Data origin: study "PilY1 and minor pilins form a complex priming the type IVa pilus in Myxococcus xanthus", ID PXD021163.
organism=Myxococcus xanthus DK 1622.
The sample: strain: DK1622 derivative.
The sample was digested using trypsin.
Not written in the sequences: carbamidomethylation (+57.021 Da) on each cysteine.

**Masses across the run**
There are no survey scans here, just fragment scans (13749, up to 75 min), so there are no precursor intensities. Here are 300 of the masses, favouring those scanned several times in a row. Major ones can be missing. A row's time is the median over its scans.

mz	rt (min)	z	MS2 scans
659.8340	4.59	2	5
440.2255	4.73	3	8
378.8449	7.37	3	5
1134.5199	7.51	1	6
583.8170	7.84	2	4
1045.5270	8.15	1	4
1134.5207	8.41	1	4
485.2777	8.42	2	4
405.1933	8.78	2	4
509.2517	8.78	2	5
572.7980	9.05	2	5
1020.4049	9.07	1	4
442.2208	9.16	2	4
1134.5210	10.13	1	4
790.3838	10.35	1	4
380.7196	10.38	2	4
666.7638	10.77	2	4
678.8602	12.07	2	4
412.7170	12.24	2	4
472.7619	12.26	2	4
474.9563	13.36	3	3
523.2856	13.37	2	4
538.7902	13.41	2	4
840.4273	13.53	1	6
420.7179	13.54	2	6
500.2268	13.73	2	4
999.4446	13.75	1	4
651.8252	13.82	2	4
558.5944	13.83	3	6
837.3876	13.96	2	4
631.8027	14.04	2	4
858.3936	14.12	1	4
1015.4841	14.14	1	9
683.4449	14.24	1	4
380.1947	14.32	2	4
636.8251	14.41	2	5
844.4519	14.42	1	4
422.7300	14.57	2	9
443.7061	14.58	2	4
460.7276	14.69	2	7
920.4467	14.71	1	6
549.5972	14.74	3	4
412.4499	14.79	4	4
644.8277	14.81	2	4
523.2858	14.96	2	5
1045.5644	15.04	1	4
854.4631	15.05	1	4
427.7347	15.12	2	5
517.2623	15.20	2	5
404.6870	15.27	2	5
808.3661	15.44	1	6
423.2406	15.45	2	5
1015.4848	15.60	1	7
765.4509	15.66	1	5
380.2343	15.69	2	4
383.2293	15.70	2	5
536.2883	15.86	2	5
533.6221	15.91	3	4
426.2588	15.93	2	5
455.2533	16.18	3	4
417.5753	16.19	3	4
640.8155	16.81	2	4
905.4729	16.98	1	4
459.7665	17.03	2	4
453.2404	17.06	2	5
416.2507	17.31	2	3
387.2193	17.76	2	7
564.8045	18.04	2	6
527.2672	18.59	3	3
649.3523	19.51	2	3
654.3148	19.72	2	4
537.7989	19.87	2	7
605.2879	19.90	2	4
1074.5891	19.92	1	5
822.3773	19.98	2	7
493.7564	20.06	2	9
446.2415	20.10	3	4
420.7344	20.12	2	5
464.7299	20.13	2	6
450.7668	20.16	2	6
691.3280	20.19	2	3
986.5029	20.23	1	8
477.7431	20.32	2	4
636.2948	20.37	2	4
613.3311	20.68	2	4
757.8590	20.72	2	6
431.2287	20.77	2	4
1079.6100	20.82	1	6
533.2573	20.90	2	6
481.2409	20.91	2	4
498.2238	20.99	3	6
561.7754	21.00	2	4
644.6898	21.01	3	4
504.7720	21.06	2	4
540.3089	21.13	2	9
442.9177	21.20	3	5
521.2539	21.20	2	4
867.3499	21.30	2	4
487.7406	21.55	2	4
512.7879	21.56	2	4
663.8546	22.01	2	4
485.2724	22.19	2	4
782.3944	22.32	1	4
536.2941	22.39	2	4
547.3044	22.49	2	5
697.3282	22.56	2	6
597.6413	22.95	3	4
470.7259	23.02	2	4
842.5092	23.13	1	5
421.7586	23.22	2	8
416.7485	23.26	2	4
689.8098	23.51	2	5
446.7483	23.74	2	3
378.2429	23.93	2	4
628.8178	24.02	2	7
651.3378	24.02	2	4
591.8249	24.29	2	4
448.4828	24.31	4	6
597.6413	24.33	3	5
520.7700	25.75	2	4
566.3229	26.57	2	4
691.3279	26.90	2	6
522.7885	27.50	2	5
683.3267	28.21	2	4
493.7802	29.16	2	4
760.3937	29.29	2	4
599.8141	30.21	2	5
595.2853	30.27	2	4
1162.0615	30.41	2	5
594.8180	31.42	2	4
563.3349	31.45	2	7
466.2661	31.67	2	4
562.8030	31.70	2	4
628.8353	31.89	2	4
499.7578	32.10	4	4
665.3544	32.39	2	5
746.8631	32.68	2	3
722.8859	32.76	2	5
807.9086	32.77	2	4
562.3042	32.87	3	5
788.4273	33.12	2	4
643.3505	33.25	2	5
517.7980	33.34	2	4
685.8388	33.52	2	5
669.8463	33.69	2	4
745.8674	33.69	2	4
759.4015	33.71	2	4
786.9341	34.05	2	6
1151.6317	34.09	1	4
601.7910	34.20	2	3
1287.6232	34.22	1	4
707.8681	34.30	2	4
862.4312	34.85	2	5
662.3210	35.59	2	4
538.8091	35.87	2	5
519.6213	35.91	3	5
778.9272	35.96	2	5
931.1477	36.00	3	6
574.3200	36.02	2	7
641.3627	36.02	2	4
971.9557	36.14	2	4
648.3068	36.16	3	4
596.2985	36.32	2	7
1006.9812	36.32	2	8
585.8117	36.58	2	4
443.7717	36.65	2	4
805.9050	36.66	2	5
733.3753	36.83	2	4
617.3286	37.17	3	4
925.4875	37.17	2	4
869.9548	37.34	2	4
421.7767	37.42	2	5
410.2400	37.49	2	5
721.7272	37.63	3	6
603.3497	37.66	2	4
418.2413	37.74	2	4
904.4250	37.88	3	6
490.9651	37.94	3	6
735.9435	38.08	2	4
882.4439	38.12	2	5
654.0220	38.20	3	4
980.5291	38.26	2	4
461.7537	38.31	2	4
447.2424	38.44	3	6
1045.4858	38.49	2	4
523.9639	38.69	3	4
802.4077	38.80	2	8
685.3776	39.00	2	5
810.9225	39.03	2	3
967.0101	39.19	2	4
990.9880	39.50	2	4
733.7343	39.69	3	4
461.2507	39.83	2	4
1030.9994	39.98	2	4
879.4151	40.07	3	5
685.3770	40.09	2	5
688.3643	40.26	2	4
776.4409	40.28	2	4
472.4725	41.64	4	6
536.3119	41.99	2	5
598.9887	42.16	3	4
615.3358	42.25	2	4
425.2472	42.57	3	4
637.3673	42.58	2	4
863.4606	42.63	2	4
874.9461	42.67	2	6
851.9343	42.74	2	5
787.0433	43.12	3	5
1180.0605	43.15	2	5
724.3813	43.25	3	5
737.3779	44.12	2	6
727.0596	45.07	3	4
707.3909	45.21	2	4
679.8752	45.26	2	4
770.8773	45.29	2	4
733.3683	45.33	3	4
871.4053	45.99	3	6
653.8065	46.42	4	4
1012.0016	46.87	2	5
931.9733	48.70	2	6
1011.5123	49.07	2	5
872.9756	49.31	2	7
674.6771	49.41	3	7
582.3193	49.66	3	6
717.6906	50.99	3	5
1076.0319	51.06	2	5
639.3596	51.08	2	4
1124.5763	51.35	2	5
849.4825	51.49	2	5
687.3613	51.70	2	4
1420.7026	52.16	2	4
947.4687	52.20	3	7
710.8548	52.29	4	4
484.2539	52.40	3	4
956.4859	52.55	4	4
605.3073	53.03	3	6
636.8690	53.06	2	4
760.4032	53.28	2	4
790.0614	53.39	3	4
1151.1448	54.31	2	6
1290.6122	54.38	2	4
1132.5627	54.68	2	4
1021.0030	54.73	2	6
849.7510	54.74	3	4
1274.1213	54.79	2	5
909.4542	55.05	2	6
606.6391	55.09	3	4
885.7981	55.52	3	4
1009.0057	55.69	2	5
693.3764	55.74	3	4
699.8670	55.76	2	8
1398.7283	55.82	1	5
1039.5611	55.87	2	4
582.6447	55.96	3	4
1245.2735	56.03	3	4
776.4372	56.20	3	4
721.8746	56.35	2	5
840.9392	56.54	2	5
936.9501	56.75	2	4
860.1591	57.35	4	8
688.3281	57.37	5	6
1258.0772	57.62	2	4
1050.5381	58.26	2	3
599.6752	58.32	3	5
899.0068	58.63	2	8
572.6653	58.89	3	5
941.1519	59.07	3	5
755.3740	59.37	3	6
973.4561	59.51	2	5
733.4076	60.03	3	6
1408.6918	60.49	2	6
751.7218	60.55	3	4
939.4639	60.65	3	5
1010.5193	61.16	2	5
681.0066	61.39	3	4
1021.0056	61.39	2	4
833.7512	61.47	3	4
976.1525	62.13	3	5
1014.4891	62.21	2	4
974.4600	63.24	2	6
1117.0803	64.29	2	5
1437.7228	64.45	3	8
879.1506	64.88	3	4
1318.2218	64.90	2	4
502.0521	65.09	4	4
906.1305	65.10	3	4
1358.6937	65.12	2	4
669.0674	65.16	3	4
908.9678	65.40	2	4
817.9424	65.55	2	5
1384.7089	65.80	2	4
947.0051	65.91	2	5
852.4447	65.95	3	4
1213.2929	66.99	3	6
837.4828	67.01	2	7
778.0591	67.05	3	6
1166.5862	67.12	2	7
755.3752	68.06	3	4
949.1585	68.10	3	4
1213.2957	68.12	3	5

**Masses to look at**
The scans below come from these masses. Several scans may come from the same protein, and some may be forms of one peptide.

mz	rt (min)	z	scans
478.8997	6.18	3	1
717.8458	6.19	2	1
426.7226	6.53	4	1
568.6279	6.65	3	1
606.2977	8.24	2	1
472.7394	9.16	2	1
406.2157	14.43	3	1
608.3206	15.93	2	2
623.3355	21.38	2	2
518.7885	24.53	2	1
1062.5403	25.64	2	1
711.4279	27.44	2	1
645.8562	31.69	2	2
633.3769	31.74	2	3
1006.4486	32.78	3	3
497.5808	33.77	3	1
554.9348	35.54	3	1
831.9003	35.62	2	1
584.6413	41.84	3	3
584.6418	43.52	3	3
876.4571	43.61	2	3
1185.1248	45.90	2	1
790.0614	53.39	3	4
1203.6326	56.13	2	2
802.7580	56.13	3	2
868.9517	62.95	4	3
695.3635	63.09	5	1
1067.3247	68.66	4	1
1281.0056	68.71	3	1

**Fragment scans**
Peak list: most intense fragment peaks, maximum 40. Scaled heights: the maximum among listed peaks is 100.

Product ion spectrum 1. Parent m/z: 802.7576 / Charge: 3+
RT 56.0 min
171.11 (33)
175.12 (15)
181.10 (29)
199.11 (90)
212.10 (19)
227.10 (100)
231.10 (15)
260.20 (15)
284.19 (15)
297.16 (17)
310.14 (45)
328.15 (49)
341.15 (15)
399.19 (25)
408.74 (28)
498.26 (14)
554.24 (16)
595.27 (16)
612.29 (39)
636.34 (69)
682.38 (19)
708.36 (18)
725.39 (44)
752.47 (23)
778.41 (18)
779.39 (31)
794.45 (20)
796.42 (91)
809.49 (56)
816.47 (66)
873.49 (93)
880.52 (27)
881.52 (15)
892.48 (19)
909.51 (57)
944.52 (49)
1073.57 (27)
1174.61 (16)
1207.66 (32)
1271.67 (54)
Matches:
1) NPETGLLALPEPTEAGPAQM[Oxidation]LIK: 99%
Annotation: y2 +IK = 260.20 | y7 = 816.47 | y7++ = 408.74 | y8 +G = 873.49 | y9 +A = 944.52 | y10 +E = 1073.57 | y11 +T = 1174.61 | y12 +P = 1271.67 | y12++ = 636.34 | b2 +NP = 212.10 | b3 +E = 341.15 | b6 +TGL = 612.29 | b7 +L = 725.39 | b8 +A = 796.42 | b9 +L = 909.51 | y7-CH4SO = 752.47 | y8-CH4SO = 809.49 | y9-CH4SO = 880.52 | y12-CH4SO = 1207.66 | b6-NH3 = 595.27 | b7-NH3 = 708.36 | b8-H2O = 778.41 | b8-NH3 = 779.39 | b9-NH3 = 892.48 | int. GL = 171.11 | int. PT-H2O = 181.10 | int. PT = 199.11 | int. PE = 227.10 | int. ET = 231.10 | int. PAQ = 297.16 | int. PET-H2O = 310.14 | int. PET = 328.15 | int. PTEA = 399.19 | int. PETGL = 498.26 | int. PEPTE = 554.24

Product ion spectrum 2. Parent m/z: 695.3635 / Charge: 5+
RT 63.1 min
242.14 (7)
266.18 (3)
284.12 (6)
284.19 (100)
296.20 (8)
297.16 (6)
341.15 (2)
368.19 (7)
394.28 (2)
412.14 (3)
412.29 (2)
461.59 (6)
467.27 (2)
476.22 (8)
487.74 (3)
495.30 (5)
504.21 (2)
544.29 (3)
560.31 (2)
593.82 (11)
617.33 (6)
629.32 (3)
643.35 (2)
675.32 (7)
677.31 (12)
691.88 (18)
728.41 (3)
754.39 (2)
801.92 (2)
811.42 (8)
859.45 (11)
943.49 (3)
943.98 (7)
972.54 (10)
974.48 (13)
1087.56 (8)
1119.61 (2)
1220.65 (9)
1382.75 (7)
Matches:
1) IDRVPFMLFTPAGAAPADGYPVVIYGHGLTGNR: 99%
Annotation: y5 = 560.31 | y6 +G = 617.33 | y7 +H = 754.39 | y8 +G = 811.42 | y9 +Y = 974.48 | y9++ = 487.74 | y10 +I = 1087.56 | y10++ = 544.29 | y11++ +V = 593.82 | y12++ +V = 643.35 | y13 +P = 1382.75 | y13++ = 691.88 | y13+++ = 461.59 | y15++ +GY = 801.92 | y18++ +PAD = 943.49 | y18+++ = 629.32 | b6 = 728.41 | b7 +M = 859.45 | b8 +L = 972.54 | b9 +F = 1119.61 | b10 +T = 1220.65 | b3-NH3 = 368.19 | int. PAD = 284.12 | int. PVV = 296.20 | int. PAGA = 297.16 | int. PADG = 341.15 | int. PADGY = 504.21 | y18++ iso1 = 943.98

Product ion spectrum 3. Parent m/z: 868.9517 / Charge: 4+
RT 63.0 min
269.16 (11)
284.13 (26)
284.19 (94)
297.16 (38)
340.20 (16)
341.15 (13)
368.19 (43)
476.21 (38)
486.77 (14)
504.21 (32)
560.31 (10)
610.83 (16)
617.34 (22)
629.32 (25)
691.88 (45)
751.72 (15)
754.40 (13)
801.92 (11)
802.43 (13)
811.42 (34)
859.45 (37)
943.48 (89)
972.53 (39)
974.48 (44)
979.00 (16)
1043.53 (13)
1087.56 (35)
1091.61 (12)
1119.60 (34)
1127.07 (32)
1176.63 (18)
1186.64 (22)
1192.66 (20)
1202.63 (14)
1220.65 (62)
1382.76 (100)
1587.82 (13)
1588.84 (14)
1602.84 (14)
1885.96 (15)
Same neutral mass as scan 2, in a different charge state and at about the same time. The peaks in common include scan 2's y8, y9, y10, y13, y13++, y15++, y18++ and y18+++.
Matches:
1) IDRVPFMLFTPAGAAPADGYPVVIYGHGLTGNR: 90%
Annotation: y6 = 617.34 | y7 +H = 754.40 | y8 +G = 811.42 | y9 +Y = 974.48 | y10 +I = 1087.56 | y11 +V = 1186.64 | y13 +PV = 1382.76 | y13++ = 691.88 | y15 +GY = 1602.84 | y15++ = 801.92 | y18 +PAD = 1885.96 | y18++ = 943.48 | y18+++ = 629.32 | y19++ +A = 979.00 | y23++ = 1127.07 | y23+++ = 751.72 | b7 = 859.45 | b8 +L = 972.53 | b8++ = 486.77 | b9 +F = 1119.60 | b10 +T = 1220.65 | b10++ = 610.83 | b15 = 1587.82 | b3-NH3 = 368.19 | b10-H2O = 1202.63 | a9 = 1091.61 | a10 = 1192.66 | int. PAD = 284.13 | int. PAGA = 297.16 | int. PADG = 341.15 | int. PADGY = 504.21 | y15++ iso1 = 802.43

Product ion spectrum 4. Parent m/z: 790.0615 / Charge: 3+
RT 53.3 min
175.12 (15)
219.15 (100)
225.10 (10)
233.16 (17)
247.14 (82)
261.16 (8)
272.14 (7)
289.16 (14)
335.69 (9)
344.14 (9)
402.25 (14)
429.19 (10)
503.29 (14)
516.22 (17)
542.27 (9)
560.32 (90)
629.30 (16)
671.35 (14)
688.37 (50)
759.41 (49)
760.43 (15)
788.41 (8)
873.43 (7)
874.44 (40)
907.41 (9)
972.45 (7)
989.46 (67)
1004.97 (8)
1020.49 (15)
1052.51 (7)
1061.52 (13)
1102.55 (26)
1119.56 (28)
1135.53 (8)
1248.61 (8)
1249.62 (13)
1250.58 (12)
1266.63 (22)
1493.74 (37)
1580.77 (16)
Matches:
1) VFIGAYHSPFFLDDAQGTLNR: 99%
Annotation: y1 +R = 175.12 | y2 +N = 289.16 | y3 +L = 402.25 | y4 +T = 503.29 | y5 +G = 560.32 | y6 +Q = 688.37 | y7 +A = 759.41 | y8 +D = 874.44 | y9 +D = 989.46 | y10 +L = 1102.55 | y11 +F = 1249.62 | y13 +PF = 1493.74 | y14 +S = 1580.77 | y18++ = 1004.97 | y19++ +I = 1061.52 | b2 +VF = 247.14 | b7 = 788.41 | b10 +SPF = 1119.56 | b11 +F = 1266.63 | y2-NH3 = 272.14 | y6-NH3 = 671.35 | y6-H2O++ = 335.69 | y9-NH3 = 972.45 | y19-H2O++ = 1052.51 | a2 = 219.15 | int. HS = 225.10 | int. FI-CO = 233.16 | int. FI = 261.16 | int. LDD = 344.14 | int. GAYH = 429.19

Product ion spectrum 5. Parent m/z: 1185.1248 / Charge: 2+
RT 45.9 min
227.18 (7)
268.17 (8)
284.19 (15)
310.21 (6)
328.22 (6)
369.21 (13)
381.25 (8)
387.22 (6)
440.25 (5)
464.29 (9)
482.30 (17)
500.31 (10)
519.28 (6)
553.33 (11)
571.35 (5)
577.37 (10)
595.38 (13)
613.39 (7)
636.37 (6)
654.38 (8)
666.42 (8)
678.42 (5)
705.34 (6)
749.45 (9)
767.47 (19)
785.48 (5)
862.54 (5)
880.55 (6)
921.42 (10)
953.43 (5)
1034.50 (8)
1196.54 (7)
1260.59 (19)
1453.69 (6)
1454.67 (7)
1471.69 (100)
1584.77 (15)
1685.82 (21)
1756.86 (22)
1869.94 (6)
Matches:
1) LLTATLATLPNPELSEADKDEK: 99%
Annotation: y4 = 519.28 | y6 +AD = 705.34 | y8 +SE = 921.42 | y9 +L = 1034.50 | y11 +PE = 1260.59 | y13 +PN = 1471.69 | y14 +L = 1584.77 | y15 +T = 1685.82 | y16 +A = 1756.86 | y17 +L = 1869.94 | b2 +LL = 227.18 | b3 +T = 328.22 | b5 +AT = 500.31 | b6 +L = 613.39 | b8 +AT = 785.48 | y13-H2O = 1453.69 | y13-NH3 = 1454.67 | b3-H2O = 310.21 | b4-H2O = 381.25 | b5-H2O = 482.30 | b6-H2O = 595.38 | b7-H2O = 666.42 | b8-H2O = 767.47 | b9-H2O = 880.55 | int. LTAT = 387.22

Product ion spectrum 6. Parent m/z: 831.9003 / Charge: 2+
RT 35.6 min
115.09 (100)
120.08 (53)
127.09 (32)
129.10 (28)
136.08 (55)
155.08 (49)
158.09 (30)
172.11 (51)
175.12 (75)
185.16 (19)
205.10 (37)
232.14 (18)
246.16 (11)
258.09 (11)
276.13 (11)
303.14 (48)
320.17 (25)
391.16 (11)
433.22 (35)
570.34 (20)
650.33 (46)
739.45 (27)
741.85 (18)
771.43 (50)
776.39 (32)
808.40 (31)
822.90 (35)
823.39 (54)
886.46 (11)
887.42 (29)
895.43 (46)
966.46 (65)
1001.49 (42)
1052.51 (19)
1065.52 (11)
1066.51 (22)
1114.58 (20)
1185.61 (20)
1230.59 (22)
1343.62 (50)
Matches:
1) YRSGFFETLENSGR: 90%
Annotation: y1 +R = 175.12 | y2 +G = 232.14 | y4 +NS = 433.22 | y7 +TLE = 776.39 | y9 +FE = 1052.51 | y12 +SGF = 1343.62 | b2 +YR = 320.17 | b7 = 887.42 | b10 +TLE = 1230.59 | y1-NH3 = 158.09 | y13-NH3++ = 741.85 | b2-NH3 = 303.14 | precursor-H2O++ = 822.90 | precursor-NH3++ = 823.39 | int. GF = 205.10 | immonium F = 120.08 | immonium Y = 136.08

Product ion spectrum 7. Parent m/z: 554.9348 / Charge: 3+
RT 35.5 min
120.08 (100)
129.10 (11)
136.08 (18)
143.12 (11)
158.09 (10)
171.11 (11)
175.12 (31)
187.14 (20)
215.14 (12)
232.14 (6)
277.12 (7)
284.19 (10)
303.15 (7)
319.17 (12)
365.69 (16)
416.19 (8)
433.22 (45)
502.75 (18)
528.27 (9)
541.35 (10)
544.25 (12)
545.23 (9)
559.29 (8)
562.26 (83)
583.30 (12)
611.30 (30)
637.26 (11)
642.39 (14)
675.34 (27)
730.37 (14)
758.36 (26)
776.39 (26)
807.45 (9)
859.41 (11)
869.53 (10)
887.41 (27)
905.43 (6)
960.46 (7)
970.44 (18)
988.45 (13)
Same neutral mass as scan 6, in a different charge state and at about the same time. Recurring here: scan 6's b7, y1, y2, y4 and y7.
Matches:
1) YRSGFFETLENSGR: 99%
Annotation: y1 +R = 175.12 | y2 +G = 232.14 | y3 +S = 319.17 | y4 +N = 433.22 | y5 +E = 562.26 | y6 +L = 675.34 | y7 +T = 776.39 | y8 +E = 905.43 | b5 = 611.30 | b6 +F = 758.36 | b7 +E = 887.41 | b8 +T = 988.45 | y1-NH3 = 158.09 | y4-NH3 = 416.19 | y5-H2O = 544.25 | y5-NH3 = 545.23 | b2-NH3 = 303.15 | b8-H2O = 970.44 | a5 = 583.30 | a6 = 730.37 | a7 = 859.41 | a8 = 960.46 | int. TL-CO = 187.14 | int. TL = 215.14 | int. FE = 277.12 | immonium F = 120.08 | immonium Y = 136.08

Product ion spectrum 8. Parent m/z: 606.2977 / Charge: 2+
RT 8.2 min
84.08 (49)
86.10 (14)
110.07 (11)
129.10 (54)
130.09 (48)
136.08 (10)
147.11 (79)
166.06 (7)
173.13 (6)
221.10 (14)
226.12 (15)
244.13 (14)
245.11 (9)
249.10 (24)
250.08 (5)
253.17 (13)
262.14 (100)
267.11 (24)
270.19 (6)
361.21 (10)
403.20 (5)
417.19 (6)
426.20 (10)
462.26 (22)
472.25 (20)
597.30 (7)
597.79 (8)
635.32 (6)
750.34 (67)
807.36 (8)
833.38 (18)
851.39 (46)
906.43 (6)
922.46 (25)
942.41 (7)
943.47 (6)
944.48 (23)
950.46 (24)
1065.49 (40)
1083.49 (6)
Matches:
1) LRSDYDTVDK: 99%
Annotation: y1 +K = 147.11 | y2 +D = 262.14 | y3 +V = 361.21 | y4 +T = 462.26 | y8 = 942.41 | b2 +LR = 270.19 | b4 +SD = 472.25 | b5 +Y = 635.32 | b6 +D = 750.34 | b7 +T = 851.39 | b7++ = 426.20 | b8 +V = 950.46 | b9 +D = 1065.49 | y1-H2O = 129.10 | y1-NH3 = 130.09 | y2-H2O = 244.13 | y2-NH3 = 245.11 | b2-NH3 = 253.17 | b7-H2O = 833.38 | b7-H2O++ = 417.19 | a8 = 922.46 | precursor-H2O++ = 597.30 | precursor-NH3++ = 597.79 | immonium K-NH3 = 84.08 | immonium L/I = 86.10 | immonium Y = 136.08

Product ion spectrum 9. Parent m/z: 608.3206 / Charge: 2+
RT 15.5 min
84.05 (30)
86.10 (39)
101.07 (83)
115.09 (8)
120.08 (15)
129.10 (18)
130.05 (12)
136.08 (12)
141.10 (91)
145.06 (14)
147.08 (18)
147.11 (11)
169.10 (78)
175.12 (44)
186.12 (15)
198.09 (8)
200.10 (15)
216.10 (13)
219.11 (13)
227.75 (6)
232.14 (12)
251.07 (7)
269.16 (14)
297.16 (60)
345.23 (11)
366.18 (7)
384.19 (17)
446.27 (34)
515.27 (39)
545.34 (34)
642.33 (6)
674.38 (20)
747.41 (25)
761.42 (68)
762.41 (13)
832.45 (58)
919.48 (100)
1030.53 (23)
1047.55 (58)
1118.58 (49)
Matches:
1) PAQSASEVTLGR: 90%
Annotation: y1 +R = 175.12 | y2 +G = 232.14 | y3 +L = 345.23 | y4 +T = 446.27 | y5 +V = 545.34 | y6 +E = 674.38 | y7 +S = 761.42 | y8 +A = 832.45 | y9 +S = 919.48 | y10 +Q = 1047.55 | y11 +A = 1118.58 | b2 +PA = 169.10 | b3 +Q = 297.16 | b4 +S = 384.19 | y10-H2O++ = 515.27 | b4-H2O = 366.18 | a2 = 141.10 | a3 = 269.16 | int. QS-H2O = 198.09 | int. AQ = 200.10 | int. QS = 216.10 | immonium E-H2O = 84.05 | immonium L/I = 86.10 | immonium Q = 101.07

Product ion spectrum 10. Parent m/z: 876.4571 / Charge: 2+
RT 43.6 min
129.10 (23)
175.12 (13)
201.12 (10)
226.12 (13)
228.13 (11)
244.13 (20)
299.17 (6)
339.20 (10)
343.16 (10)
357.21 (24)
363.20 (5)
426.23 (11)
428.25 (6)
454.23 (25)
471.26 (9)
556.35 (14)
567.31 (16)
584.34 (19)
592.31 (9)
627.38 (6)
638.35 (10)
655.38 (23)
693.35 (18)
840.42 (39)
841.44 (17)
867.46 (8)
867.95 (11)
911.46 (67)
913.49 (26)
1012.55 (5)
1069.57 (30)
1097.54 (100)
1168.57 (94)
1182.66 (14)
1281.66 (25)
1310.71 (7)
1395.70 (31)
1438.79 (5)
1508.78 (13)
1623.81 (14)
Matches:
1) KDINLAWAFTTQSTR: 99%
Annotation: y1 +R = 175.12 | y3 +ST = 363.20 | y5 +TQ = 592.31 | y6 +T = 693.35 | y7 +F = 840.42 | y8 +A = 911.46 | y9 +W = 1097.54 | y10 +A = 1168.57 | y11 +L = 1281.66 | y12 +N = 1395.70 | y13 +I = 1508.78 | y14 +D = 1623.81 | b2 +KD = 244.13 | b3 +I = 357.21 | b4 +N = 471.26 | b5 +L = 584.34 | b6 +A = 655.38 | b2-H2O = 226.12 | b3-H2O = 339.20 | b4-NH3 = 454.23 | b5-NH3 = 567.31 | b6-NH3 = 638.35 | a5 = 556.35 | a6 = 627.38 | precursor-H2O++ = 867.46 | precursor-NH3++ = 867.95 | int. IN = 228.13 | int. NLA = 299.17 | int. DIN = 343.16

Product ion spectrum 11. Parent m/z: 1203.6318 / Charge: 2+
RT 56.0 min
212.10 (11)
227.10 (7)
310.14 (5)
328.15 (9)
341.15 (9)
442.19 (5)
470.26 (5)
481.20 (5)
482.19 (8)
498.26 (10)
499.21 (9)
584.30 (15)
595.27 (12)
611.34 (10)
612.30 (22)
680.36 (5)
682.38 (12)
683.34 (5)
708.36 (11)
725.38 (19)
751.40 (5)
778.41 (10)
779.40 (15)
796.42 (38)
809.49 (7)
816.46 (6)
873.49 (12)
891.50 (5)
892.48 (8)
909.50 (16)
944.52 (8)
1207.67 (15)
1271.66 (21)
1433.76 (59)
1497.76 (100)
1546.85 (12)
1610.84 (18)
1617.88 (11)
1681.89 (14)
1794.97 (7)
The same neutral mass as scan 1, in a different charge state and at about the same time. Recurring here: scan 1's b6, b7, b8, b9, y7, y8, y9 and y12.
Matches:
1) NPETGLLALPEPTEAGPAQM[Oxidation]LIK: 99%
Annotation: y7 = 816.46 | y8 +G = 873.49 | y9 +A = 944.52 | y12 +PTE = 1271.66 | y14 +PE = 1497.76 | y15 +L = 1610.84 | y16 +A = 1681.89 | y17 +L = 1794.97 | b2 +NP = 212.10 | b3 +E = 341.15 | b4 +T = 442.19 | b5 +G = 499.21 | b6 +L = 612.30 | b7 +L = 725.38 | b8 +A = 796.42 | b9 +L = 909.50 | y8-CH4SO = 809.49 | y12-CH4SO = 1207.67 | y14-CH4SO = 1433.76 | y15-CH4SO = 1546.85 | y16-CH4SO = 1617.88 | b5-H2O = 481.20 | b5-NH3 = 482.19 | b6-NH3 = 595.27 | b7-NH3 = 708.36 | b8-H2O = 778.41 | b8-NH3 = 779.40 | b9-H2O = 891.50 | b9-NH3 = 892.48 | a6 = 584.30 | int. PE = 227.10 | int. PET-H2O = 310.14 | int. PET = 328.15 | int. PETGL = 498.26 | int. PETGLL = 611.34

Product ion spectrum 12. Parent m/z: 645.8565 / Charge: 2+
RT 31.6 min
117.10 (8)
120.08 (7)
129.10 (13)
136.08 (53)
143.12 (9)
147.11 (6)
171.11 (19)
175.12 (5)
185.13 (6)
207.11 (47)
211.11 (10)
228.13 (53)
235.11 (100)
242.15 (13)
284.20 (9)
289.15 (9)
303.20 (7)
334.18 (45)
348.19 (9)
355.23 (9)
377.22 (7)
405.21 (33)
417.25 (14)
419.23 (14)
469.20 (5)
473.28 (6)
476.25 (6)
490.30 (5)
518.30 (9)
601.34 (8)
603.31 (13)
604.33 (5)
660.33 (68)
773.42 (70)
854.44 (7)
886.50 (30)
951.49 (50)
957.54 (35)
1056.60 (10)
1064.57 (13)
Matches:
1) YAVAIIGGENGVK: 99%
Annotation: y1 +K = 147.11 | y3 +GV = 303.20 | y4 +N = 417.25 | y6 +GE = 603.31 | y7 +G = 660.33 | y8 +I = 773.42 | y9 +I = 886.50 | y10 +A = 957.54 | y11 +V = 1056.60 | b2 +YA = 235.11 | b3 +V = 334.18 | b4 +A = 405.21 | b5 +I = 518.30 | y1-H2O = 129.10 | a2 = 207.11 | a4 = 377.22 | a5 = 490.30 | int. AV-CO = 143.12 | int. AV = 171.11 | int. AI = 185.13 | int. IGG = 228.13 | int. AVA = 242.15 | int. VAI = 284.20 | int. AVAI = 355.23 | immonium Y = 136.08

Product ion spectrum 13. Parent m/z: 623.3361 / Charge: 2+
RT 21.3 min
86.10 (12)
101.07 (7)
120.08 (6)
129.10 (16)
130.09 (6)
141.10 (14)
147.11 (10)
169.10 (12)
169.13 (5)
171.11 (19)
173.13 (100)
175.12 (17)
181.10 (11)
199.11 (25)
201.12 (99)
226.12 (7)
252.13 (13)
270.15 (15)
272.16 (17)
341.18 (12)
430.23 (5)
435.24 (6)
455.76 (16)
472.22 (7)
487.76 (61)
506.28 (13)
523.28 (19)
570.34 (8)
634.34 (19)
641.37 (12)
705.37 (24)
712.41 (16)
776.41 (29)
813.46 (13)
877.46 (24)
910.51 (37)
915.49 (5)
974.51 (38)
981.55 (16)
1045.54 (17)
Matches:
1) TVAPTAAQALM[Oxidation]R: 99%
Annotation: y1 +R = 175.12 | y3 +LM[Oxidation] = 435.24 | y4 +A = 506.28 | y5 +Q = 634.34 | y6 +A = 705.37 | y7 +A = 776.41 | y8 +T = 877.46 | y9 +P = 974.51 | y9++ = 487.76 | y10 +A = 1045.54 | y10++ = 523.28 | b2 +TV = 201.12 | b3 +A = 272.16 | y5-CH4SO = 570.34 | y6-CH4SO = 641.37 | y7-CH4SO = 712.41 | y8-CH4SO = 813.46 | y8-H2O++ = 430.23 | y9-CH4SO = 910.51 | y9-CH4SO++ = 455.76 | y10-CH4SO = 981.55 | a2 = 173.13 | int. AP-CO = 141.10 | int. AP = 169.10 | int. VA = 171.11 | int. PT-H2O = 181.10 | int. PT = 199.11 | int. APT-H2O = 252.13 | int. APT = 270.15 | int. APTA = 341.18 | immonium L/I = 86.10 | immonium Q = 101.07

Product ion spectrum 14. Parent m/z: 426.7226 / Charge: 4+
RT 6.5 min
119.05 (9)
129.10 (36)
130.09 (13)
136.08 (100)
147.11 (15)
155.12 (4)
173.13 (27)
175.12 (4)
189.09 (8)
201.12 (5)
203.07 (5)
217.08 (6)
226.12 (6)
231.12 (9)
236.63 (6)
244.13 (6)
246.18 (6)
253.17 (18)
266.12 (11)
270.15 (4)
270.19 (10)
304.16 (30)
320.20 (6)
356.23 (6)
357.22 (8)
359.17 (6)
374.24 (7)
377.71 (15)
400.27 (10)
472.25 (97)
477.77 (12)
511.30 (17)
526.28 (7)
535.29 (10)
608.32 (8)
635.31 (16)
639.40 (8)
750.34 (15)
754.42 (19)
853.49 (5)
Compared with scan 8, this peptide measures about 492.28 Da heavier. Shared peaks include scan 8's b2, b4, b5, b6 and y1. Shifted by that mass: scan 8's y2 to 754.42 (y6 here), y3 to 853.49 (y7 here).
Matches:
1) LRSDYDTVDKHQVK: 99%
Annotation: y1 +K = 147.11 | y2 +V = 246.18 | y3 +Q = 374.24 | y4 +H = 511.30 | y5 +K = 639.40 | y5++ = 320.20 | y6 +D = 754.42 | y6++ = 377.71 | y7 +V = 853.49 | y8++ +T = 477.77 | y9++ +D = 535.29 | b2 +LR = 270.19 | b3 +S = 357.22 | b4 +D = 472.25 | b4++ = 236.63 | b5 +Y = 635.31 | b6 +D = 750.34 | y1-H2O = 129.10 | y1-NH3 = 130.09 | y3-H2O = 356.23 | y9-H2O++ = 526.28 | b2-NH3 = 253.17 | int. TV-CO = 173.13 | int. DT-CO = 189.09 | int. TV = 201.12 | int. SD = 203.07 | int. DT = 217.08 | int. DK = 244.13 | int. HQ = 266.12 | int. RSD = 359.17 | immonium Y = 136.08

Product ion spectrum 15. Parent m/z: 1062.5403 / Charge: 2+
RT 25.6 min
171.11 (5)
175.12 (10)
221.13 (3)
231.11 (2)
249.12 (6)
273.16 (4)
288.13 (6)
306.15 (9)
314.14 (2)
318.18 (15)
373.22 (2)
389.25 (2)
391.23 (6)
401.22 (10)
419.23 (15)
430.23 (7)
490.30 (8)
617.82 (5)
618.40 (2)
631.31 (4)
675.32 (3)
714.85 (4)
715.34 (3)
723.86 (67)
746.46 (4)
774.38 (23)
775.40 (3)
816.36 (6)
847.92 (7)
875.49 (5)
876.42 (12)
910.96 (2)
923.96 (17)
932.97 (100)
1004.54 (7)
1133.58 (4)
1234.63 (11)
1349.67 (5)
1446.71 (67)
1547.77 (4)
Matches:
1) MKIGFTPDTEEEQKTTLR: 99%
Annotation: y1 +R = 175.12 | y3 +TL = 389.25 | y4 +T = 490.30 | y5 +K = 618.40 | y6 +Q = 746.46 | y7 +E = 875.49 | y8 +E = 1004.54 | y9 +E = 1133.58 | y10 +T = 1234.63 | y10++ = 617.82 | y11 +D = 1349.67 | y11++ = 675.32 | y12 +P = 1446.71 | y12++ = 723.86 | y13 +T = 1547.77 | y13++ = 774.38 | y14++ +F = 847.92 | y15++ +G = 876.42 | y16++ +I = 932.97 | b3 +MKI = 373.22 | y12-H2O++ = 714.85 | y12-NH3++ = 715.34 | y16-H2O++ = 923.96 | int. IG = 171.11 | int. FT-CO = 221.13 | int. FT-H2O = 231.11 | int. FT = 249.12 | int. GFT-H2O = 288.13 | int. GFT = 306.15 | int. TPD = 314.14 | int. IGF = 318.18 | int. IGFT = 419.23

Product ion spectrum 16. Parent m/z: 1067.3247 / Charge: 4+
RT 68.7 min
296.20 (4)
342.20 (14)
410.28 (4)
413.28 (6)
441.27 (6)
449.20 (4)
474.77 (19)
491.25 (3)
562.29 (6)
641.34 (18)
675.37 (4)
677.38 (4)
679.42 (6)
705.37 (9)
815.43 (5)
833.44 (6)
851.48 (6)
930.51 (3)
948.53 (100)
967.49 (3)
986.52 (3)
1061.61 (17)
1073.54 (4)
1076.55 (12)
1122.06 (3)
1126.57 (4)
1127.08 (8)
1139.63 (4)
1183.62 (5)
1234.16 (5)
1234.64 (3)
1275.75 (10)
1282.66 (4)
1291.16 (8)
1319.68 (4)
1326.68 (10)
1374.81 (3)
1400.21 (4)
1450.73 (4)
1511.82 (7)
Matches:
1) IIDVYAGTPLAKPATPSYIGYNEETNLVTIIPPLPGGWPK: 90%
Annotation: y6 = 641.34 | y8 +PL = 851.48 | y9 +P = 948.53 | y9++ = 474.77 | y10 +I = 1061.61 | y12 +TI = 1275.75 | y13 +V = 1374.81 | b3 +IID = 342.20 | b4 +V = 441.27 | b6 +YA = 675.37 | b8 +GT = 833.44 | b9 +P = 930.51 | b15 = 1511.82 | b24++ = 1282.66 | b8-H2O = 815.43 | a4 = 413.28 | int. PLAK = 410.28 | int. DVYA = 449.20 | int. IDVY = 491.25

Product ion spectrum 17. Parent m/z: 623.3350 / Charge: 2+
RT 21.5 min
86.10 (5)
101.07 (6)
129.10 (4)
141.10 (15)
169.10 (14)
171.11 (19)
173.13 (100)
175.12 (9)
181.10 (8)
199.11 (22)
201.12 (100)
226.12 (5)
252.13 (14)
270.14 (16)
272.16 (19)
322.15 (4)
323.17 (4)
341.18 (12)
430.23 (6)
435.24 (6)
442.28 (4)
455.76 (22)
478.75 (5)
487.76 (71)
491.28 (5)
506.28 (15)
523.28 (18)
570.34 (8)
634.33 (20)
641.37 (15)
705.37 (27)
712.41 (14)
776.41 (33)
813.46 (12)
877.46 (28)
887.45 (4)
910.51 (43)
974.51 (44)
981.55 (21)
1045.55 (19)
The same precursor as scan 13 and at about the same time. Shared peaks include scan 13's y5, y6, y7, y8, y9, y9++, y10 and y10++.
Matches:
1) TVAPTAAQALM[Oxidation]R: 99%
Annotation: y1 +R = 175.12 | y2 +M[Oxidation] = 322.15 | y3 +L = 435.24 | y4 +A = 506.28 | y5 +Q = 634.33 | y6 +A = 705.37 | y7 +A = 776.41 | y8 +T = 877.46 | y9 +P = 974.51 | y9++ = 487.76 | y10 +A = 1045.55 | y10++ = 523.28 | b2 +TV = 201.12 | b3 +A = 272.16 | y4-CH4SO = 442.28 | y5-CH4SO = 570.34 | y6-CH4SO = 641.37 | y7-CH4SO = 712.41 | y8-CH4SO = 813.46 | y8-H2O++ = 430.23 | y9-CH4SO = 910.51 | y9-CH4SO++ = 455.76 | y9-H2O++ = 478.75 | y10-CH4SO = 981.55 | y10-CH4SO++ = 491.28 | a2 = 173.13 | int. AP-CO = 141.10 | int. AP = 169.10 | int. VA = 171.11 | int. PT-H2O = 181.10 | int. PT = 199.11 | int. APT-H2O = 252.13 | int. APT = 270.14 | int. APTA = 341.18 | immonium L/I = 86.10 | immonium Q = 101.07

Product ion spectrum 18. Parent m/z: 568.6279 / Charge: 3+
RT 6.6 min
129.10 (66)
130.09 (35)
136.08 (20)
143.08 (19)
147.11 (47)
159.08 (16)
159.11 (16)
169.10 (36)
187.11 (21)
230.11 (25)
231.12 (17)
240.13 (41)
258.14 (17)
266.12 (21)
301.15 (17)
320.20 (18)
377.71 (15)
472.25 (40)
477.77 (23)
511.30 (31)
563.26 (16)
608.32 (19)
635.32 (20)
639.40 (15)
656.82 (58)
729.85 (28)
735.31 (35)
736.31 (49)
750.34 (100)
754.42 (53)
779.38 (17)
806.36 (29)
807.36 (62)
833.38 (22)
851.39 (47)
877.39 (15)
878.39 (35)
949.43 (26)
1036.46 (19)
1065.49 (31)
Same neutral mass as scan 14, at another charge and at about the same time. Recurring here: scan 14's b6, y1, y4, y5, y5++, y6, y6++ and y8++.
Matches:
1) LRSDYDTVDKHQVK: 99%
Annotation: y1 +K = 147.11 | y4 +HQV = 511.30 | y5 +K = 639.40 | y5++ = 320.20 | y6 +D = 754.42 | y6++ = 377.71 | y8++ +TV = 477.77 | b4 = 472.25 | b5 +Y = 635.32 | b6 +D = 750.34 | b7 +T = 851.39 | b9 +VD = 1065.49 | b12++ +KHQ = 729.85 | b13++ +V = 779.38 | y1-H2O = 129.10 | y1-NH3 = 130.09 | b7-H2O = 833.38 | b11-H2O++ = 656.82 | int. HQ = 266.12 | immonium Y = 136.08

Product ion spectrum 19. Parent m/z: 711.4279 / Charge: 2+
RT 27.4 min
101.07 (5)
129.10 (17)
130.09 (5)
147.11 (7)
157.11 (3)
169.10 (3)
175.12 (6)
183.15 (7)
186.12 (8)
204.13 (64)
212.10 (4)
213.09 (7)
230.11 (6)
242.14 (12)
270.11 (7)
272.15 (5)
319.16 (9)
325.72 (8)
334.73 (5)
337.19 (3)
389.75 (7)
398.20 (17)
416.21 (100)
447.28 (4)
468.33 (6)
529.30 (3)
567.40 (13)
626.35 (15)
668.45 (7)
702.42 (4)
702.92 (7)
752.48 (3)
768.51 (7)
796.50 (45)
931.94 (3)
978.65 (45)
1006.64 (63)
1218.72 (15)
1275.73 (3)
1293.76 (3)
Matches:
1) RLVVVTQPLPDGK: 99%
Annotation: y1 +K = 147.11 | y2 +G = 204.13 | y3 +D = 319.16 | y4 +P = 416.21 | y5 +L = 529.30 | y6 +P = 626.35 | b4 = 468.33 | b5 +V = 567.40 | b6 +T = 668.45 | b6++ = 334.73 | b7 +Q = 796.50 | b8++ +P = 447.28 | b9 +L = 1006.64 | b11 +PD = 1218.72 | y1-H2O = 129.10 | y1-NH3 = 130.09 | y2-H2O = 186.12 | y4-H2O = 398.20 | b6-H2O++ = 325.72 | b7-H2O++ = 389.75 | a7 = 768.51 | a9 = 978.65 | precursor-H2O++ = 702.42 | precursor-NH3++ = 702.92 | int. TQ-H2O = 212.10 | int. PD = 213.09 | int. TQ = 230.11 | int. PDG = 270.11 | immonium Q = 101.07

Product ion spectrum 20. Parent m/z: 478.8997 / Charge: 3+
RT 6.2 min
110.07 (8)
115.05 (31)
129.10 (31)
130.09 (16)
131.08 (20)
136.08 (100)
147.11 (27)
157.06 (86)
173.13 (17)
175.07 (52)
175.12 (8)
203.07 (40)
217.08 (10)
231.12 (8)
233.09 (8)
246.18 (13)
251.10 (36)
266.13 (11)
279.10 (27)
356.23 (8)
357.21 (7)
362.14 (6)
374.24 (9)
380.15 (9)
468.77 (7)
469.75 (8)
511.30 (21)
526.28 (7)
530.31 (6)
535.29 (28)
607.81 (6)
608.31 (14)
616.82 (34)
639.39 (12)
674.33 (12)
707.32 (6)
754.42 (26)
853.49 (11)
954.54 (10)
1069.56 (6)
Relative to scan 14, this peptide measures about 269.18 Da lighter. Shared peaks include that scan's y1, y2, y3, y4, y5, y6, y7 and y9++. Shifted by that mass: that scan's b4 to 203.07 (b2 here).
Matches:
1) SDYDTVDKHQVK: 99%
Annotation: y1 +K = 147.11 | y2 +V = 246.18 | y3 +Q = 374.24 | y4 +H = 511.30 | y5 +K = 639.39 | y6 +D = 754.42 | y7 +V = 853.49 | y8 +T = 954.54 | y9 +D = 1069.56 | y9++ = 535.29 | y10++ +Y = 616.82 | y11++ +D = 674.33 | b2 +SD = 203.07 | y1-H2O = 129.10 | y1-NH3 = 130.09 | y3-H2O = 356.23 | y3-NH3 = 357.21 | y8-H2O++ = 468.77 | y9-H2O++ = 526.28 | y10-H2O++ = 607.81 | a2 = 175.07 | int. DT = 217.08 | int. DY-CO = 251.10 | int. HQ = 266.13 | int. DY = 279.10 | int. YDT-H2O = 362.14 | int. YDT = 380.15 | immonium H = 110.07 | immonium Y = 136.08

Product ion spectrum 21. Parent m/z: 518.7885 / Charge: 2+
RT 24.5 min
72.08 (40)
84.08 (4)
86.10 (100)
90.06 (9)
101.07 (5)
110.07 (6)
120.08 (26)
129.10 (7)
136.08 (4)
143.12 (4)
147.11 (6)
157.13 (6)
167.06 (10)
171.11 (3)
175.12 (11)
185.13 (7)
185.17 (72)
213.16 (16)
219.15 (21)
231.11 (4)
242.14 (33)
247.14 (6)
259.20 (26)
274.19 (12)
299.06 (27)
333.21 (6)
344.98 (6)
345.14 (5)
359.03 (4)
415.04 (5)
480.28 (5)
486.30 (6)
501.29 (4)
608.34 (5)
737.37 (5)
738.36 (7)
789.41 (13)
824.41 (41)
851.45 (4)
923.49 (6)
Matches:
1) LVSEQFSVK: 99%
Annotation: y1 +K = 147.11 | y3 +SV = 333.21 | y4 +F = 480.28 | y5 +Q = 608.34 | y7 +SE = 824.41 | y8 +V = 923.49 | b2 +LV = 213.16 | y1-H2O = 129.10 | a2 = 185.17 | int. SEQ = 345.14 | immonium V = 72.08 | immonium K-NH3 = 84.08 | immonium L/I = 86.10 | immonium Q = 101.07 | immonium F = 120.08

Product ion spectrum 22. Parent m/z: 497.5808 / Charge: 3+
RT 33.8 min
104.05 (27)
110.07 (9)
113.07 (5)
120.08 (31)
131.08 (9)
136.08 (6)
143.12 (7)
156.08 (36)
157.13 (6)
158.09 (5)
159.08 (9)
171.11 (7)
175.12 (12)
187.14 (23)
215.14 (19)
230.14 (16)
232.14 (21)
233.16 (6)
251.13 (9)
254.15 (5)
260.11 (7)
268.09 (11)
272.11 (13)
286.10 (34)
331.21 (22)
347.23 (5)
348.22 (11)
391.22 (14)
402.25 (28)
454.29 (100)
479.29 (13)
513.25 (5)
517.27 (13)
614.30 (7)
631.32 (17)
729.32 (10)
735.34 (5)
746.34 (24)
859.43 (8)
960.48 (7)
Matches:
1) GTMAGLTLDNDAVGR: 99%
Annotation: y1 +R = 175.12 | y2 +G = 232.14 | y3 +V = 331.21 | y4 +A = 402.25 | y5 +D = 517.27 | y6 +N = 631.32 | y7 +D = 746.34 | y8 +L = 859.43 | y9 +T = 960.48 | b2 +GT = 159.08 | y1-NH3 = 158.09 | y7-NH3 = 729.32 | b3-H2O = 272.11 | b6-H2O = 513.25 | b7-H2O = 614.30 | a2 = 131.08 | int. MAG = 260.11 | immonium M = 104.05

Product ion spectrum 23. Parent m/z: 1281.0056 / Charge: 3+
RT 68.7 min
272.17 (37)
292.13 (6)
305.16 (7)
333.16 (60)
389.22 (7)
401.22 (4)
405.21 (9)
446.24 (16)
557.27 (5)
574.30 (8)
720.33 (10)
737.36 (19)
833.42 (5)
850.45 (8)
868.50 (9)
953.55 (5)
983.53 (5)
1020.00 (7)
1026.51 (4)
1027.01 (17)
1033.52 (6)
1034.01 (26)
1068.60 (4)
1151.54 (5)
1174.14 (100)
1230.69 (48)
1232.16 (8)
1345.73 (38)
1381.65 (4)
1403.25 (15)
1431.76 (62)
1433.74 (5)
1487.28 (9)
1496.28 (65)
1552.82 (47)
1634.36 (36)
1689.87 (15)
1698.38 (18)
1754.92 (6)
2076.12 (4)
Matches:
1) NAFIQYIEGDMVIPNAVTEGLISAANRPLVGVSEPR: 90%
Annotation: y2 +PR = 272.17 | y3 +E = 401.22 | y9 = 953.55 | y17++ = 868.50 | y19++ +TE = 983.53 | y21++ +AV = 1068.60 | y23++ +PN = 1174.14 | y24++ +I = 1230.69 | y26++ +MV = 1345.73 | y27++ +D = 1403.25 | y28++ +G = 1431.76 | y29++ +E = 1496.28 | y30++ +I = 1552.82 | y31++ +Y = 1634.36 | y32++ +Q = 1698.38 | y33++ +I = 1754.92 | b3 +NAF = 333.16 | b4 +I = 446.24 | b5 +Q = 574.30 | b6 +Y = 737.36 | b7 +I = 850.45 | b10 +EGD = 1151.54 | b12 +MV = 1381.65 | y29-H2O++ = 1487.28 | y32-NH3++ = 1689.87 | b5-NH3 = 557.27 | b6-NH3 = 720.33 | b7-NH3 = 833.42 | a3 = 305.16 | int. QY = 292.13 | int. FIQ = 389.22 | int. IQY = 405.21

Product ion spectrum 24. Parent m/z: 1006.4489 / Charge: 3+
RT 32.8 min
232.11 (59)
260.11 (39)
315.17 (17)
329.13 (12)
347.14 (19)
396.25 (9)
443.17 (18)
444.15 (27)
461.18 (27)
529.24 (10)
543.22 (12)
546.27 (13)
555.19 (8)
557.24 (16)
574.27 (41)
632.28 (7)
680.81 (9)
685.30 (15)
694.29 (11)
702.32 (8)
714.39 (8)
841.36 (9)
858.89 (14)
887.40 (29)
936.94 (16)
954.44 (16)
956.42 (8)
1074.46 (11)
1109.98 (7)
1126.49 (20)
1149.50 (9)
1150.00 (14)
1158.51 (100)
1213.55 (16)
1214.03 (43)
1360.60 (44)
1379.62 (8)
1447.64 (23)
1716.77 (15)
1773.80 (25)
Matches:
1) CVSNIQPACDVGPTASPHGDLFCSSQGR: 99%
Annotation: y6 = 694.29 | y7 +F = 841.36 | y8 +L = 954.44 | y10 +GD = 1126.49 | y11++ +H = 632.28 | y12 +P = 1360.60 | y12++ = 680.81 | y13 +S = 1447.64 | y16 +PTA = 1716.77 | y16++ = 858.89 | y17 +G = 1773.80 | y17++ = 887.40 | y18++ +V = 936.94 | y20++ +CD = 1074.46 | y21++ +A = 1109.98 | y22++ +P = 1158.51 | y26++ = 1379.62 | b2 +CV = 260.11 | b3 +S = 347.14 | b4 +N = 461.18 | b5 +I = 574.27 | b6 +Q = 702.32 | y22-H2O++ = 1149.50 | y22-NH3++ = 1150.00 | y23-NH3++ = 1214.03 | b3-H2O = 329.13 | b4-H2O = 443.17 | b4-NH3 = 444.15 | b5-NH3 = 557.24 | b6-NH3 = 685.30 | a2 = 232.11 | a5 = 546.27 | int. SNI = 315.17 | int. PACDV = 543.22

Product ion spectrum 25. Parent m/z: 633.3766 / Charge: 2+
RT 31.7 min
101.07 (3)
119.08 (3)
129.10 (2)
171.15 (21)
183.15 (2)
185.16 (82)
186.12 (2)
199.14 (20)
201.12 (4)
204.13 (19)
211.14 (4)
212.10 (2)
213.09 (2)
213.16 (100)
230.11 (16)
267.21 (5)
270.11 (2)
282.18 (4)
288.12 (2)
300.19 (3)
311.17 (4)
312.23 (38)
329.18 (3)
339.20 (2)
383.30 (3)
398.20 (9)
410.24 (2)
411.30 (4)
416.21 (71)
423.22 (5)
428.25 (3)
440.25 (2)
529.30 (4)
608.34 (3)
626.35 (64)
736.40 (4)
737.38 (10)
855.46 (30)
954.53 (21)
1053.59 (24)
Against scan 19, the neutral mass is about 156.10 Da lighter. Shared peaks include scan 19's y2, y4, y5 and y6. Moved by the same mass: scan 19's b4 to 312.23 (b3 here), b5 to 411.30 (b4 here).
Matches:
1) LVVVTQPLPDGK: 99%
Annotation: y2 +GK = 204.13 | y4 +PD = 416.21 | y5 +L = 529.30 | y6 +P = 626.35 | y8 +TQ = 855.46 | y9 +V = 954.53 | y10 +V = 1053.59 | b2 +LV = 213.16 | b3 +V = 312.23 | b4 +V = 411.30 | y1-H2O = 129.10 | y2-H2O = 186.12 | y4-H2O = 398.20 | y6-H2O = 608.34 | y7-H2O = 736.40 | y7-NH3 = 737.38 | a2 = 185.16 | a4 = 383.30 | int. VV-CO = 171.15 | int. PL-CO = 183.15 | int. VV = 199.14 | int. VT = 201.12 | int. PL = 211.14 | int. TQ-H2O = 212.10 | int. PD = 213.09 | int. TQ = 230.11 | int. PDG = 270.11 | int. VVT-H2O = 282.18 | int. VVT = 300.19 | int. VTQ-H2O = 311.17 | int. VTQ = 329.18 | int. QPL = 339.20 | int. PLPD = 423.22 | int. VVTQ = 428.25 | int. TQPL = 440.25 | immonium Q = 101.07

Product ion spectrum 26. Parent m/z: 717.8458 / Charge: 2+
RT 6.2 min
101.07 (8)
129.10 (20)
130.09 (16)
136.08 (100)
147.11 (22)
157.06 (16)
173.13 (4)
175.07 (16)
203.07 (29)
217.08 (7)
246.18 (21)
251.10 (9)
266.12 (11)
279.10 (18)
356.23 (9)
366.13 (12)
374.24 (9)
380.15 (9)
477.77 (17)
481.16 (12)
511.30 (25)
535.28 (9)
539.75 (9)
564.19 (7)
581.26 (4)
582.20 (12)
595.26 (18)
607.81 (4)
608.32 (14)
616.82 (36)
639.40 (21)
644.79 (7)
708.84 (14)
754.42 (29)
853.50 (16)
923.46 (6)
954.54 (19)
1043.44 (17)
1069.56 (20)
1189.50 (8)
Same neutral mass as scan 20, in a different charge state and at about the same time. Shared peaks include that scan's y4, y5, y6, y7, y8, y9, y9++ and y10++.
Matches:
1) SDYDTVDKHQVK: 99%
Annotation: y1 +K = 147.11 | y2 +V = 246.18 | y3 +Q = 374.24 | y4 +H = 511.30 | y5 +K = 639.40 | y6 +D = 754.42 | y7 +V = 853.50 | y8 +T = 954.54 | y8++ = 477.77 | y9 +D = 1069.56 | y9++ = 535.28 | y10++ +Y = 616.82 | b2 +SD = 203.07 | b3 +Y = 366.13 | b4 +D = 481.16 | b5 +T = 582.20 | b10 = 1189.50 | b10++ = 595.26 | b11++ +V = 644.79 | y1-H2O = 129.10 | y1-NH3 = 130.09 | y3-H2O = 356.23 | y10-H2O++ = 607.81 | b5-H2O = 564.19 | b9-H2O = 1043.44 | a2 = 175.07 | precursor-H2O++ = 708.84 | int. DT = 217.08 | int. DY-CO = 251.10 | int. HQ = 266.12 | int. DY = 279.10 | int. YDT = 380.15 | immonium Q = 101.07 | immonium Y = 136.08

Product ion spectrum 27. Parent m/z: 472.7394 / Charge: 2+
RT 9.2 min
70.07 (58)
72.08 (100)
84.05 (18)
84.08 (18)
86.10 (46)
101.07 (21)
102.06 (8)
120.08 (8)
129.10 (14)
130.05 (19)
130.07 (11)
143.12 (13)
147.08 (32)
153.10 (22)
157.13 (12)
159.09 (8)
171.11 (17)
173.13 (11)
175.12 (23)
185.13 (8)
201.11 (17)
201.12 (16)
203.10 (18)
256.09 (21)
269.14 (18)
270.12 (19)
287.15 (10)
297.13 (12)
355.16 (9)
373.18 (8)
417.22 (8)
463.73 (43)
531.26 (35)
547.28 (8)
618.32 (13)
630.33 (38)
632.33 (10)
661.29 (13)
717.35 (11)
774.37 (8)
Matches:
1) QWVNQNR: 99%
Annotation: y1 +R = 175.12 | y3 +QN = 417.22 | y4 +N = 531.26 | y5 +V = 630.33 | b2-H2O = 297.13 | a1 = 101.07 | a2 = 287.15 | precursor-H2O++ = 463.73 | immonium V = 72.08 | immonium Q-NH3 = 84.05 | immonium W = 159.09

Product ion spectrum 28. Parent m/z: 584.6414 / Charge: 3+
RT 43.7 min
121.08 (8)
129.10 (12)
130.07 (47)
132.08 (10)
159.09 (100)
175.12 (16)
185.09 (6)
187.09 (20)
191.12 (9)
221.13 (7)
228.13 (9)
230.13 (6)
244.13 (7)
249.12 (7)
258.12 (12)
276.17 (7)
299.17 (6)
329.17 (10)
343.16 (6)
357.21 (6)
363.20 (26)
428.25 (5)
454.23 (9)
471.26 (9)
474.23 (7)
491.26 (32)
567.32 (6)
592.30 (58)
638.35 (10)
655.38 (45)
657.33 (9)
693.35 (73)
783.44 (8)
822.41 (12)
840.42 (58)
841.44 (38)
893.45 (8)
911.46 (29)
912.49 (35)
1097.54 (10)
The same neutral mass as scan 10, in a different charge state and at about the same time. Recurring here: that scan's b6, y1, y3, y5, y6, y7, y8 and y9.
Matches:
1) KDINLAWAFTTQSTR: 99%
Annotation: y1 +R = 175.12 | y2 +T = 276.17 | y3 +S = 363.20 | y4 +Q = 491.26 | y5 +T = 592.30 | y6 +T = 693.35 | y7 +F = 840.42 | y8 +A = 911.46 | y9 +W = 1097.54 | b2 +KD = 244.13 | b3 +I = 357.21 | b4 +N = 471.26 | b6 +LA = 655.38 | b8 +WA = 912.49 | y4-NH3 = 474.23 | y7-H2O = 822.41 | y8-H2O = 893.45 | b4-NH3 = 454.23 | b5-NH3 = 567.32 | b6-NH3 = 638.35 | int. FT-CO = 221.13 | int. IN = 228.13 | int. FT = 249.12 | int. AW = 258.12 | int. NLA = 299.17 | int. DIN = 343.16 | immonium W = 159.09

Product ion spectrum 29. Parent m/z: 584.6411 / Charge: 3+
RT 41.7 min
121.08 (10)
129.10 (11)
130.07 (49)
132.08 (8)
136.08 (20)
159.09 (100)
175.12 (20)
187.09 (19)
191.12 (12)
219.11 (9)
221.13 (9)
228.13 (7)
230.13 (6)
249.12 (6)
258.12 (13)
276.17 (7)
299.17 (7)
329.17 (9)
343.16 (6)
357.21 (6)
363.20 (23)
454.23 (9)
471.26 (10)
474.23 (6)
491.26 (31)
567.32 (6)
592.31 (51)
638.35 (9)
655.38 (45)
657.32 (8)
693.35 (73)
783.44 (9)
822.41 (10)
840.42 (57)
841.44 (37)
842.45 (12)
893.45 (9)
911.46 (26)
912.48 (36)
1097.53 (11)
The same precursor as scan 28, but 2 min earlier. Shared peaks include scan 28's y2, y3, y4, y5, y6, y7, y8 and y9.
Matches:
1) KDINLAWAFTTQSTR: 99%
Annotation: y1 +R = 175.12 | y2 +T = 276.17 | y3 +S = 363.20 | y4 +Q = 491.26 | y5 +T = 592.31 | y6 +T = 693.35 | y7 +F = 840.42 | y8 +A = 911.46 | y9 +W = 1097.53 | b3 +KDI = 357.21 | b4 +N = 471.26 | b6 +LA = 655.38 | y4-NH3 = 474.23 | y7-H2O = 822.41 | y8-H2O = 893.45 | b4-NH3 = 454.23 | b5-NH3 = 567.32 | b6-NH3 = 638.35 | int. AF-CO = 191.12 | int. AF = 219.11 | int. FT-CO = 221.13 | int. IN = 228.13 | int. FT = 249.12 | int. AW = 258.12 | int. NLA = 299.17 | int. DIN = 343.16 | immonium W = 159.09

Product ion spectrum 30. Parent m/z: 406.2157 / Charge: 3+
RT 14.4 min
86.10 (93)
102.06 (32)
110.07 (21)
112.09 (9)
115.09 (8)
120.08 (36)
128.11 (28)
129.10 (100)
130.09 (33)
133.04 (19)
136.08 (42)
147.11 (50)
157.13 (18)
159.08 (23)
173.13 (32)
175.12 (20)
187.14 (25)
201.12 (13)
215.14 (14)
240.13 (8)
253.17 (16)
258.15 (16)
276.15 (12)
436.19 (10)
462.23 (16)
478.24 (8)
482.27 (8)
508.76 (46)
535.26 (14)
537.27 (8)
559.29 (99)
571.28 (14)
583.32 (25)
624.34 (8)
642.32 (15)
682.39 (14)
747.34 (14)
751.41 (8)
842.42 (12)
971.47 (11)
Matches:
1) VTLRPDVCEK: 99%
Annotation: y1 +K = 147.11 | y2 +E = 276.15 | y3 +C = 436.19 | y4 +V = 535.26 | y6 +PD = 747.34 | y8++ +LR = 508.76 | y9++ +T = 559.29 | b2 +VT = 201.12 | b6 = 682.39 | y1-H2O = 129.10 | y1-NH3 = 130.09 | y2-H2O = 258.15 | a2 = 173.13 | int. TL-CO = 187.14 | int. TL = 215.14 | int. LRPD = 482.27 | immonium L/I = 86.10 | immonium E = 102.06 | immonium R-NH3 = 112.09 | immonium C(cam) = 133.04

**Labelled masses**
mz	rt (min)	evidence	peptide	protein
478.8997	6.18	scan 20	SDYDTVDKHQVK	Lipoprotein (Q1CY79)
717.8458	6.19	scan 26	SDYDTVDKHQVK	Lipoprotein (Q1CY79)
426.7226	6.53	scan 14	LRSDYDTVDKHQVK	Lipoprotein (Q1CY79)
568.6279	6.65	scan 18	LRSDYDTVDKHQVK	Lipoprotein (Q1CY79)
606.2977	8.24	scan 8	LRSDYDTVDK	Lipoprotein (Q1CY79)
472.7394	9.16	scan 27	QWVNQNR	Lipoprotein (Q1CY79)
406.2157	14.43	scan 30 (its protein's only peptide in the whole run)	VTLRPDVCEK	Uncharacterized protein (Q1CWV6) (rests on one peptide)
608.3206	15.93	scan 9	PAQSASEVTLGR	TonB-dependent receptor (Q1CVX9)
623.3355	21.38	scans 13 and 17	TVAPTAAQALM[Oxidation]R	Lipoprotein (Q1CWS1)
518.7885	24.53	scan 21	LVSEQFSVK	Lipoprotein (Q1CWS1)
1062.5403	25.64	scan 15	MKIGFTPDTEEEQKTTLR	Lipoprotein (Q1CWS1)
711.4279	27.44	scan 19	RLVVVTQPLPDGK	Lipoprotein (Q1CY79)
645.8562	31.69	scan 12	YAVAIIGGENGVK	Lipoprotein (Q1CWS1)
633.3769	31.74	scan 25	LVVVTQPLPDGK	Lipoprotein (Q1CY79)
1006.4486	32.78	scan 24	CVSNIQPACDVGPTASPHGDLFCSSQGR	Lipoprotein (Q1CWS1)
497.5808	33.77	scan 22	GTMAGLTLDNDAVGR	Lipoprotein (Q1CWS1)
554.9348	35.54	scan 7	YRSGFFETLENSGR	Lipoprotein (Q1CWS1)
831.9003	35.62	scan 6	YRSGFFETLENSGR	Lipoprotein (Q1CWS1)
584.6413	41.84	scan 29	KDINLAWAFTTQSTR	Lipoprotein (Q1CWS1)
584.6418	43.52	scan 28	KDINLAWAFTTQSTR	Lipoprotein (Q1CWS1)
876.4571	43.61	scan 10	KDINLAWAFTTQSTR	Lipoprotein (Q1CWS1)
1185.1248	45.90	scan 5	LLTATLATLPNPELSEADKDEK	Lipoprotein (Q1CY79)
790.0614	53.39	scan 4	VFIGAYHSPFFLDDAQGTLNR	Lipoprotein (Q1CWS1)
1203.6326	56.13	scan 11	NPETGLLALPEPTEAGPAQM[Oxidation]LIK	Lipoprotein (Q1CWS1)
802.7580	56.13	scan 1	NPETGLLALPEPTEAGPAQM[Oxidation]LIK	Lipoprotein (Q1CWS1)
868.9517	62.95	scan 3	IDRVPFMLFTPAGAAPADGYPVVIYGHGLTGNR	Lipoprotein (Q1CWS1)
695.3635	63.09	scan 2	IDRVPFMLFTPAGAAPADGYPVVIYGHGLTGNR	Lipoprotein (Q1CWS1)
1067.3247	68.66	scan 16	IIDVYAGTPLAKPATPSYIGYNEETNLVTIIPPLPGGWPK	Lipoprotein (Q1CWS1)
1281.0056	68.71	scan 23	NAFIQYIEGDMVIPNAVTEGLISAANRPLVGVSEPR	Lipoprotein (Q1CWS1)

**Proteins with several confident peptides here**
- Scans 1, 2, 3, 4, 6, 7, 10, 11, 12, 13, 15, 16, 17, 21, 22, 23, 24, 28 and 29: 13 peptides of Lipoprotein (MXAN_7039, Q1CWS1). These scans cover residues 131-170, 174-186, 260-268, 304-326, 364-381, 448-459, 506-520, 551-586, 591-623, 702-729, 863-876 and 917-952 of its 1015 residues.
- Scans 5, 8, 14, 18, 19, 20, 25, 26 and 27: 7 peptides of Lipoprotein (MXAN_6521, Q1CY79). These scans cover residues 25-51, 64-70 and 172-193 of its 198 residues.